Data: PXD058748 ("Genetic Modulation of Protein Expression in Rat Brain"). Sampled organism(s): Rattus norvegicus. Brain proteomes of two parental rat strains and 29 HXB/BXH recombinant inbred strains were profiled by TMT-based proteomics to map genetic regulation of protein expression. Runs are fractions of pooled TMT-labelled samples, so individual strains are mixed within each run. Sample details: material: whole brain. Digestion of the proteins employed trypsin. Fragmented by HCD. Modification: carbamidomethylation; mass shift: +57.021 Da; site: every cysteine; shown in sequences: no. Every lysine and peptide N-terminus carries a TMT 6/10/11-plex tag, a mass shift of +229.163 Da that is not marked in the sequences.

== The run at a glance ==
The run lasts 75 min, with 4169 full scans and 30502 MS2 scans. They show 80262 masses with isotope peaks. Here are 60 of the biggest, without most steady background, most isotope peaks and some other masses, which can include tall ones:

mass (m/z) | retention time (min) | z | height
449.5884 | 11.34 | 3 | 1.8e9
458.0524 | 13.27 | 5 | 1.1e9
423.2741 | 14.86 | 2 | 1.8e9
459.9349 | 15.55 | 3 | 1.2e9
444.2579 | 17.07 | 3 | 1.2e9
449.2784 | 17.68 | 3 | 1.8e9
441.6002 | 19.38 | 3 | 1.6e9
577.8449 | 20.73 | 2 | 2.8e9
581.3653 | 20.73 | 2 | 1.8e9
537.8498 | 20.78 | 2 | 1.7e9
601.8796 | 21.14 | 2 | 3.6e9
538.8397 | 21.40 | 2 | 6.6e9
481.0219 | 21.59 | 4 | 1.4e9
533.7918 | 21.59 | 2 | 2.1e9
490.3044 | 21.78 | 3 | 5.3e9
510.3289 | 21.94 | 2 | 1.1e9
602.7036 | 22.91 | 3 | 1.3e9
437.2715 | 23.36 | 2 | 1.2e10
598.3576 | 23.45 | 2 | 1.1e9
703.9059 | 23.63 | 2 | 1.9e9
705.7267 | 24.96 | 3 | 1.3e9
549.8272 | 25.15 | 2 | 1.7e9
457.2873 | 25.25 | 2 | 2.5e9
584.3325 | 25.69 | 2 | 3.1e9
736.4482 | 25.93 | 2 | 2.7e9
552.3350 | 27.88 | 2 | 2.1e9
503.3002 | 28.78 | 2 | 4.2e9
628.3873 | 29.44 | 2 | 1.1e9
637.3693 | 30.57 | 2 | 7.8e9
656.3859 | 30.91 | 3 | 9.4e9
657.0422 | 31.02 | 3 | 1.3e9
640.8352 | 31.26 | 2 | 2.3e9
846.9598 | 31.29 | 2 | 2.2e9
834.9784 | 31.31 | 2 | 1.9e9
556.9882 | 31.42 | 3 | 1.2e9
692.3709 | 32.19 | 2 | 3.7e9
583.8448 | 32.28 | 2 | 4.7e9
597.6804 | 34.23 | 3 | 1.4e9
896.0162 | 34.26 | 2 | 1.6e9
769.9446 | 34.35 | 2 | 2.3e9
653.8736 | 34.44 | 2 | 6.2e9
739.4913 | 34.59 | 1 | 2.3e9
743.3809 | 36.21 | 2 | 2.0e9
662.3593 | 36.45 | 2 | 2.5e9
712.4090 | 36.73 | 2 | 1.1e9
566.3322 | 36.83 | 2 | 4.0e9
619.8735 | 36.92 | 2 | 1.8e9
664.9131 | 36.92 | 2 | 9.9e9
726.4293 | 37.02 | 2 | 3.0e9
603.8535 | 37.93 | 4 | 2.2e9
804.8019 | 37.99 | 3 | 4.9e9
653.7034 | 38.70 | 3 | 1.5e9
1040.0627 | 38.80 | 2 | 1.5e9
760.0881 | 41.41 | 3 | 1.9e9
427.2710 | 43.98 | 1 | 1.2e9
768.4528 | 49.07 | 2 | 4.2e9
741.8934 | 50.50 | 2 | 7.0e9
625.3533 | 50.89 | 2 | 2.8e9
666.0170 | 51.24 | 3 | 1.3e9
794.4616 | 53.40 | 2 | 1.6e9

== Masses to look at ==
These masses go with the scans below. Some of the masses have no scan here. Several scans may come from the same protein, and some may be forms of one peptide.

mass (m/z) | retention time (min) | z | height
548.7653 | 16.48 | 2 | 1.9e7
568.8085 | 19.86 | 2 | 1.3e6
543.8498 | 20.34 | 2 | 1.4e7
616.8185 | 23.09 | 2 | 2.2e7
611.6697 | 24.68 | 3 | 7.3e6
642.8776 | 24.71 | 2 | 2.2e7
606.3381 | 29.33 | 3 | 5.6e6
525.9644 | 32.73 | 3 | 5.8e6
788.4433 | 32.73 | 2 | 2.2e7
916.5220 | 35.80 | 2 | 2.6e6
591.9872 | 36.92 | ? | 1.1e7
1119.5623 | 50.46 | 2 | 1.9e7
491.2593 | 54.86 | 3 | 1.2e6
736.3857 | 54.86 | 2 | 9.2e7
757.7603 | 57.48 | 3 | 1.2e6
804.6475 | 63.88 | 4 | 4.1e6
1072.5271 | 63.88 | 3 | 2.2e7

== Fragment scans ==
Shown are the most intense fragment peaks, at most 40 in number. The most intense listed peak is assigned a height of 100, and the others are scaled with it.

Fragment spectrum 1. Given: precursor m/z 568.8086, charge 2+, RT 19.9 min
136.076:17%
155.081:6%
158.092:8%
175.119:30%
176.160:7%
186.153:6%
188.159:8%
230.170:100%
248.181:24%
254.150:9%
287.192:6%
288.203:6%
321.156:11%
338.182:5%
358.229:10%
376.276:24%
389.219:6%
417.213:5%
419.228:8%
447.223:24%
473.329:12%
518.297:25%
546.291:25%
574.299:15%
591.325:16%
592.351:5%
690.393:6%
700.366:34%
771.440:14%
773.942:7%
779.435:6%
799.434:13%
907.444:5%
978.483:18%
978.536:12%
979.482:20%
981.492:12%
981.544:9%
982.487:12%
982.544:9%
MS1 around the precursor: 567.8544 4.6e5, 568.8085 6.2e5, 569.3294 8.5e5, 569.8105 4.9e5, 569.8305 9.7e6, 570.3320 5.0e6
Marked peaks: imm(Y) = 136.076; internal PG = 155.081; y(1)-NH3 = 158.092; y(1) = 175.119; intact tag = 230.170; internal VPG = 254.150; b(1) = 287.192; y(2)-NH3 = 321.156; y(2) = 338.182; internal PGVY = 417.213; a(2) = 419.228; b(2) = 447.223; a(3) = 518.297; b(3) = 546.291; y(5)-NH3 = 574.299; y(5) = 591.325; y(6) = 690.393; b(5) = 700.366; a(6) = 771.440; b(6) = 799.434
Potential peptides:
- GCVPGVYR - secure

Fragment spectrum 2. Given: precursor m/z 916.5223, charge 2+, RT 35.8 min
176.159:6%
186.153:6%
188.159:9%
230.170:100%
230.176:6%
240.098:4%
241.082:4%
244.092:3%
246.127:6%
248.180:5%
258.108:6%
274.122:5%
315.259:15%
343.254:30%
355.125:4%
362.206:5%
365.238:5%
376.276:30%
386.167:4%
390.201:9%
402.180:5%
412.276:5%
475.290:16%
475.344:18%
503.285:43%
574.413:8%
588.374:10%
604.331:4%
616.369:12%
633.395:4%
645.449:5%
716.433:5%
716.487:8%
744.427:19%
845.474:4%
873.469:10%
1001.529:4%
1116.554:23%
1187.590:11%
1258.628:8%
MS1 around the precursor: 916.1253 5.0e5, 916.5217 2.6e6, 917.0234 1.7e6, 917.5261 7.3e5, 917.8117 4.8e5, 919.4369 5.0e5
Marked peaks: intact tag = 230.170; internal QE-H2O = 240.098; internal QD = 244.092; internal CL-CO = 246.127; internal QE = 258.108; internal CL = 274.122; a(1) = 315.259; b(1) = 343.254; y(1) = 376.276; internal QEQ = 386.167; internal CLQ = 402.180; a(2) = 475.290; y(2) = 475.344; b(2) = 503.285; y(3) = 574.413; a(3) = 588.374; b(3) = 616.369; y(4) = 645.449; a(4) = 716.433; y(5) = 716.487; b(4) = 744.427; a(5) = 845.474; b(5) = 873.469; b(6) = 1001.529; b(7) = 1116.554; b(8) = 1187.590; b(9) = 1258.628
Potential peptides:
- LCLQEQDAAVVK - secure

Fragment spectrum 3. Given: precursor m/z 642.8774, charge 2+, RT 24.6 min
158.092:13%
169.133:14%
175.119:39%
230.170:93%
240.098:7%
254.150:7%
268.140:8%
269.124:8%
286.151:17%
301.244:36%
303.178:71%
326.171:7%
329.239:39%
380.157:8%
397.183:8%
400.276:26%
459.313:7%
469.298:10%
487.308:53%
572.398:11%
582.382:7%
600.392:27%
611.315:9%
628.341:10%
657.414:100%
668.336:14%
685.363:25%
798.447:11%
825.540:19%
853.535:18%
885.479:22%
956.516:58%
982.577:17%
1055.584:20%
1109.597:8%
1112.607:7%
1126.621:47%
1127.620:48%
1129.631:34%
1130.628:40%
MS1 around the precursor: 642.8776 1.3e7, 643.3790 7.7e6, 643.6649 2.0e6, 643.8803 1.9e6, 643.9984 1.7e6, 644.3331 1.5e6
Marked peaks: y(1)-NH3 = 158.092; y(1) = 175.119; intact tag = 230.170; internal GPV = 254.150; y(2)-NH3 = 286.151; a(1) = 301.244; y(2) = 303.178; internal PVE = 326.171; b(1) = 329.239; b(2) = 400.276; a(3) = 459.313; b(3)-H2O = 469.298; b(3) = 487.308; a(4) = 572.398; b(4)-H2O = 582.382; b(4) = 600.392; y(5)-NH3 = 611.315; y(5) = 628.341; b(5) = 657.414; y(6)-NH3 = 668.336; y(6) = 685.363; y(7) = 798.447; a(7) = 825.540; b(7) = 853.535; y(8) = 885.479; y(9) = 956.516; b(8) = 982.577
Potential peptides:
- VASLGPVEQR - secure

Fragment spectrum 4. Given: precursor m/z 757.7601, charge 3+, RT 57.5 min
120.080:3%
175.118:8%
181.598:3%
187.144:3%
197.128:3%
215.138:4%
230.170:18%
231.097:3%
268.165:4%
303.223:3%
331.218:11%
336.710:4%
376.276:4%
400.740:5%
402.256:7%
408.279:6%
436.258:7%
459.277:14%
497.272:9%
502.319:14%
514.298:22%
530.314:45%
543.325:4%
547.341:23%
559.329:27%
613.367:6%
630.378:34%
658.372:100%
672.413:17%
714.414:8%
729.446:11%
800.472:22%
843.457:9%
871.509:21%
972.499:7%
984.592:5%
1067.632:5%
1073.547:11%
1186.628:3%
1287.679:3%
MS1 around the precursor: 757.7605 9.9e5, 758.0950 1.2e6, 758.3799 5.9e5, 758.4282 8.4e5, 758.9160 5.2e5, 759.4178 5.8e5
Marked peaks: y(1) = 175.118; intact tag = 230.170; y(4)-NH3 = 497.272; y(4) = 514.298; b(3) = 559.329; y(5) = 613.367; b(4) = 672.413; y(6) = 714.414; b(5) = 800.472; y(7) = 843.457; b(6) = 871.509; y(8) = 972.499; b(7) = 984.592; b(8)-H2O = 1067.632; y(9) = 1073.547; y(10) = 1186.628; y(11) = 1287.679
Potential peptides:
- LSEIQALTLTEETVPLER - secure

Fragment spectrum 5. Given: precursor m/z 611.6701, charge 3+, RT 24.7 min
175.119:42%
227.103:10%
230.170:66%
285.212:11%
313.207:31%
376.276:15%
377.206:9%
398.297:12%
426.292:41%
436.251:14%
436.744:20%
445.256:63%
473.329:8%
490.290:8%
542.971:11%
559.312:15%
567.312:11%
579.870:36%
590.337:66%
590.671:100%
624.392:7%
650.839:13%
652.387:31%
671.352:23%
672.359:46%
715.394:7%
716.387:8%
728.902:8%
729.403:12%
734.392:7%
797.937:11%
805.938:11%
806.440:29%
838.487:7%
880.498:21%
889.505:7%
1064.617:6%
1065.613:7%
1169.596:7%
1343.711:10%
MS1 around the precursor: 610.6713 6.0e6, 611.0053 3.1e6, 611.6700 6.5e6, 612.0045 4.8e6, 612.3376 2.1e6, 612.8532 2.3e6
Marked peaks: y(1) = 175.119; intact tag = 230.170; b(1) = 377.206; b(2)-CH4SO = 426.292; y(5)-H2O^2 = 436.251; y(5)-NH3^2 = 436.744; y(5)^2 = 445.256; b(2) = 490.290; y(7)^2 = 559.312; p-CH4SO^3 = 590.337; p-CH4SO^3 iso1 = 590.671; b(4)-CH4SO = 652.387; y(9)^2 = 672.359; internal DQNK = 715.394; b(4) = 716.387; y(10)^2 = 728.902; y(10)^2 iso1 = 729.403; b(6)-CH4SO = 880.498; y(5) = 889.505; y(9) = 1343.711
Potential peptides:
- M[Oxidation]LPEIDQNKDR - secure

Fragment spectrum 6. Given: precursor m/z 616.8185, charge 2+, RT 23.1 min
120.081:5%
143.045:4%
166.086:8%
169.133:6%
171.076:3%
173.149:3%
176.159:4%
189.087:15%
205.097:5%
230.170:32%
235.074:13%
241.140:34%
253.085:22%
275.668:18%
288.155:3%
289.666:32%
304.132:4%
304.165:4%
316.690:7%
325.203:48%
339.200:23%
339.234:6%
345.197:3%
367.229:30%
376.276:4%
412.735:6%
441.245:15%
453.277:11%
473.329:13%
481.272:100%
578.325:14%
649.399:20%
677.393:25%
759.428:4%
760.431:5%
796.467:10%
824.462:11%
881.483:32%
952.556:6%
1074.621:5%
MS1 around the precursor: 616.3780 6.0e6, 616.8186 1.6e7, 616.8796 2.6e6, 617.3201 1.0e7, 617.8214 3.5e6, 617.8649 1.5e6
Marked peaks: imm(F) = 120.081; y(2)-CH4SO = 189.087; internal FG = 205.097; intact tag = 230.170; y(2)-H2O = 235.074; y(2) = 253.085; y(3)-CH4SO = 288.155; internal GVM[Oxidation] = 304.132; internal VFG = 304.165; b(4)^2 = 339.200; a(1) = 339.234; b(1) = 367.229; b(5)^2 = 412.735; b(6)^2 = 441.245; a(2) = 453.277; b(2) = 481.272; b(3) = 578.325; a(4) = 649.399; b(4) = 677.393; a(5) = 796.467; b(5) = 824.462; b(6) = 881.483
Potential peptides:
- HNPVFGVM[Oxidation]S - secure

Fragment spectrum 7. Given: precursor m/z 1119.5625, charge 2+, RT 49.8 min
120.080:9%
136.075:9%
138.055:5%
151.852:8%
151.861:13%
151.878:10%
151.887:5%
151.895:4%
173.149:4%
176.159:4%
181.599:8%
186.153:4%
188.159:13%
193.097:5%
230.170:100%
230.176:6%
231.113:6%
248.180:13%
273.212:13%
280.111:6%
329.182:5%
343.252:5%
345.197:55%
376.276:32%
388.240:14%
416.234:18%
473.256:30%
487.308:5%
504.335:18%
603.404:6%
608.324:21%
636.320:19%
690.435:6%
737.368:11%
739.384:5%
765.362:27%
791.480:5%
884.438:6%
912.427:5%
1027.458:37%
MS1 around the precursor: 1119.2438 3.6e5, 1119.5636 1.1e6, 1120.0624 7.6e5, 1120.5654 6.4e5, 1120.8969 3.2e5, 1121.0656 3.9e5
Marked peaks: imm(F) = 120.080; imm(Y) = 136.075; intact tag = 230.170; b(1) = 345.197; y(1) = 376.276; a(2) = 388.240; b(2) = 416.234; b(3) = 473.256; y(2)-NH3 = 487.308; y(2) = 504.335; y(3) = 603.404; a(4) = 608.324; b(4) = 636.320; y(4) = 690.435; a(5) = 737.368; b(5) = 765.362; y(5) = 791.480; a(6) = 884.438; b(6) = 912.427; b(7) = 1027.458
Potential peptides:
- DAGYEFDICFTSVQK - secure

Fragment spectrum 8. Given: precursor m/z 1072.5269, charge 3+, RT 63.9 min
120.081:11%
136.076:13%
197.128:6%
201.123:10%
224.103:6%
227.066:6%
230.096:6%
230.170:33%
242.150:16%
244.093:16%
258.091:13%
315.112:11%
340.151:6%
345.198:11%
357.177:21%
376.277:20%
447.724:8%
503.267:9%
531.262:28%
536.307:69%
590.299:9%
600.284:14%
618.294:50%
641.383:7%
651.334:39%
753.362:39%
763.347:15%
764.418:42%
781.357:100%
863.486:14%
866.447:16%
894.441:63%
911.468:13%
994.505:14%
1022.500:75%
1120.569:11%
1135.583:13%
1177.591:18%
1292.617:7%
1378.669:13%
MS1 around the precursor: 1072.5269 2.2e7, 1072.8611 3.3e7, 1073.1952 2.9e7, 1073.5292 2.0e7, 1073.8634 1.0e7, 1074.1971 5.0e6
Marked peaks: imm(F) = 120.081; imm(Y) = 136.076; internal PC-CO = 230.096; intact tag = 230.170; internal LQ = 242.150; internal QD = 244.093; internal PC = 258.091; internal GPC = 315.112; b(1) = 345.198; internal LQD = 357.177; y(1) = 376.277; a(3) = 503.267; b(3) = 531.262; y(2) = 536.307; a(4) = 590.299; b(4)-H2O = 600.284; b(4) = 618.294; y(3) = 651.334; a(5) = 753.362; b(5)-H2O = 763.347; y(4) = 764.418; b(5) = 781.357; y(5) = 863.486; a(6) = 866.447; b(6) = 894.441; a(7) = 994.505; b(7) = 1022.500; y(7) = 1120.569; b(8) = 1135.583; y(8) = 1177.591; y(9) = 1292.617; b(10) = 1378.669
Potential peptides:
- DGESYLQLQDLLDGFDGPCVLDCK - secure

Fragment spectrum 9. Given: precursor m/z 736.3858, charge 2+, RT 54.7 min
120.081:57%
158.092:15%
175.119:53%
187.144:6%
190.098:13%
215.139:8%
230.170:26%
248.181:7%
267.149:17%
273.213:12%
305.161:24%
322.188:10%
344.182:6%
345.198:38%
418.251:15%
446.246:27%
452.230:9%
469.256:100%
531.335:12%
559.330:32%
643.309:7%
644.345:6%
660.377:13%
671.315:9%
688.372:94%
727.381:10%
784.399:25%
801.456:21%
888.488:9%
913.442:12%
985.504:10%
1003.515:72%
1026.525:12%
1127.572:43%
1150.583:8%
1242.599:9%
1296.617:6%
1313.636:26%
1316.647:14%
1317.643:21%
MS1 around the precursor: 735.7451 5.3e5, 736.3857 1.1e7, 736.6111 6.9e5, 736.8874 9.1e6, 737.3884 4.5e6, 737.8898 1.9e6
Marked peaks: imm(F) = 120.081; y(1)-NH3 = 158.092; y(1) = 175.119; internal TL-CO = 187.144; internal TL = 215.139; intact tag = 230.170; y(2)-NH3 = 305.161; y(2) = 322.188; internal TLE = 344.182; b(1) = 345.198; a(2) = 418.251; b(2) = 446.246; y(3)-NH3 = 452.230; y(3) = 469.256; a(3) = 531.335; b(3) = 559.330; a(4) = 660.377; y(5) = 671.315; b(4) = 688.372; p-H2O^2 = 727.381; y(6) = 784.399; b(5) = 801.456; b(6) = 888.488; y(7) = 913.442; b(7)-H2O = 985.504; b(7) = 1003.515; y(8) = 1026.525; y(9) = 1127.572; b(8) = 1150.583
Potential peptides:
- DTLEISDFFR - secure

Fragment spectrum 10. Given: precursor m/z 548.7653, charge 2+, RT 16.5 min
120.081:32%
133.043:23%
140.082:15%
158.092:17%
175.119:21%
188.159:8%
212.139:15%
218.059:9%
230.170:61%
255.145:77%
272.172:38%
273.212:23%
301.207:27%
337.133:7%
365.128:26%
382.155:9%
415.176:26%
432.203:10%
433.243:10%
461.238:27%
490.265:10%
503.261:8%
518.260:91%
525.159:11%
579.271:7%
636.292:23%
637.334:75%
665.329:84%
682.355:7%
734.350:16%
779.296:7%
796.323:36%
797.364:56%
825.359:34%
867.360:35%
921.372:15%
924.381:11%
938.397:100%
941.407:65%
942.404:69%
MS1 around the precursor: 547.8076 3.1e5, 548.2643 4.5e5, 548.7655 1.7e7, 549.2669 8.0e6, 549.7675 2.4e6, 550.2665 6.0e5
Marked peaks: imm(F) = 120.081; imm(C(cam)) = 133.043; y(1)-NH3 = 158.092; y(1) = 175.119; internal CG = 218.059; intact tag = 230.170; y(2)-NH3 = 255.145; y(2) = 272.172; a(1) = 273.212; b(1) = 301.207; internal CGF = 365.128; y(3)-NH3 = 415.176; y(3) = 432.203; a(2) = 433.243; b(2) = 461.238; a(3) = 490.265; b(3) = 518.260; internal CGFC = 525.159; y(4) = 579.271; y(5) = 636.292; a(4) = 637.334; b(4) = 665.329; y(6)-NH3 = 779.296; y(6) = 796.323; a(5) = 797.364; b(5) = 825.359
Potential peptides:
- ACGFCPR - secure

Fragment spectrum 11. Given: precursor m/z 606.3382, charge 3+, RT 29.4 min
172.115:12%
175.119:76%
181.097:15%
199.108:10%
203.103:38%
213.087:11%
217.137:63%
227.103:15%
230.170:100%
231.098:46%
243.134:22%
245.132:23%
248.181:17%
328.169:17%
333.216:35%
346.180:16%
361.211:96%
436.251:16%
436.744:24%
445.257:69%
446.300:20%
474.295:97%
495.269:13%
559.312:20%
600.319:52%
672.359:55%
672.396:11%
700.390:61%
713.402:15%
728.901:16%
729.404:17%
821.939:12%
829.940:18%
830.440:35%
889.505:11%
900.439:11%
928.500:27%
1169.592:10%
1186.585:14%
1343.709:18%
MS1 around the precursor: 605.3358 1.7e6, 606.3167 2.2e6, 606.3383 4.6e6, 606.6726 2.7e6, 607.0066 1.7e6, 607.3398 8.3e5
Compared with scan 5, the neutral mass is about 16.00 Da lighter. The peaks in common include scan 5's y(1), y(5), y(5)^2, y(7)^2, y(9), y(9)^2 and y(10)^2. Shifted by that mass: scan 5's b(1) to 361.211, b(2) to 474.295, b(4) to 700.390.
Marked peaks: y(1) = 175.119; internal PE-CO = 199.108; internal PE = 227.103; intact tag = 230.170; internal EI = 243.134; a(1) = 333.216; b(1) = 361.211; y(5)-H2O^2 = 436.251; y(5)-NH3^2 = 436.744; y(5)^2 = 445.257; a(2) = 446.300; b(2) = 474.295; y(7)^2 = 559.312; y(9)^2 = 672.359; a(4) = 672.396; b(4) = 700.390; y(10)^2 = 728.901; y(10)^2 iso1 = 729.404; y(5) = 889.505; b(6) = 928.500; y(9) = 1343.709
Potential peptides:
- MLPEIDQNKDR - secure

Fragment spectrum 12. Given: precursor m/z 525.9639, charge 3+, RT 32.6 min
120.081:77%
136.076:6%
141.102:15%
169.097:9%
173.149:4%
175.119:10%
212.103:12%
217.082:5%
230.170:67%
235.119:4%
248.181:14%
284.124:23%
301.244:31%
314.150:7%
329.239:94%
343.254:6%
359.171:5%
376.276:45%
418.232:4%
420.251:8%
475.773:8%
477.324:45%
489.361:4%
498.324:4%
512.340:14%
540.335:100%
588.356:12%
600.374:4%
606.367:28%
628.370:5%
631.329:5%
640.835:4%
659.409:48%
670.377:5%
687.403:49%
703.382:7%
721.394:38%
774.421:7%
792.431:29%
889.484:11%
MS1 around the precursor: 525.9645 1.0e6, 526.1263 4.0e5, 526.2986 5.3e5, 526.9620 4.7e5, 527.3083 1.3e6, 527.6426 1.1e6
Marked peaks: imm(F) = 120.081; internal PA-CO = 141.102; internal PA = 169.097; internal PN = 212.103; intact tag = 230.170; internal PAD = 284.124; a(1) = 301.244; b(1) = 329.239; internal PNF = 359.171; y(1) = 376.276; y(2) = 477.324; a(3) = 512.340; b(3) = 540.335; y(3)-H2O = 588.356; y(3) = 606.367; a(4) = 659.409; b(4)-NH3 = 670.377; b(4) = 687.403; y(4)-H2O = 703.382; y(4) = 721.394; y(5)-H2O = 774.421; y(5) = 792.431; y(6) = 889.484
Potential peptides:
- VPNFPADETK - secure

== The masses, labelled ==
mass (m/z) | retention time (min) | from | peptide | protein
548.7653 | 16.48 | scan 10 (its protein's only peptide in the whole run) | ACGFCPR | Ddhd1 (rests on one peptide)
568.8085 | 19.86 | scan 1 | GCVPGVYR | Tut1
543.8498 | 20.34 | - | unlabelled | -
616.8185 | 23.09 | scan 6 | HNPVFGVM[Oxidation]S | Actr3
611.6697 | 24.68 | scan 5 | M[Oxidation]LPEIDQNKDR | Eif4g2
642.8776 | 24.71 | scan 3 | VASLGPVEQR | Ndufaf7
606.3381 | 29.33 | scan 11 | MLPEIDQNKDR | Eif4g2
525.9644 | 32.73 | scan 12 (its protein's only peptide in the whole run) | VPNFPADETK | Qars1 (rests on one peptide)
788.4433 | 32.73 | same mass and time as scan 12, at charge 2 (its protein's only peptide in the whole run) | VPNFPADETK | Qars1 (rests on one peptide)
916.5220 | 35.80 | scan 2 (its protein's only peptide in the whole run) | LCLQEQDAAVVK | Mad1l1 (rests on one peptide)
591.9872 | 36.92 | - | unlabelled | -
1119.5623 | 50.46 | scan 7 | DAGYEFDICFTSVQK | Pgam1
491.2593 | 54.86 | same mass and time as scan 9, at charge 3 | DTLEISDFFR | Itpka
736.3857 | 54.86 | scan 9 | DTLEISDFFR | Itpka
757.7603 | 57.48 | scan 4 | LSEIQALTLTEETVPLER | Ndufaf7
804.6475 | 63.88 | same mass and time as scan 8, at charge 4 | DGESYLQLQDLLDGFDGPCVLDCK | Itpka
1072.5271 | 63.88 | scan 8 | DGESYLQLQDLLDGFDGPCVLDCK | Itpka

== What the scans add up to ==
- Scans 3 and 4: 2 peptides of Protein arginine methyltransferase NDUFAF7, mitochondrial (Ndufaf7, Q5XI79). These scans cover residues 156-173 and 343-352 of its 436 residues.
- Scans 8 and 9: 2 peptides of Inositol-trisphosphate 3-kinase A (Itpka, P17105). These scans cover residues 239-262 and 380-389 of its 459 residues.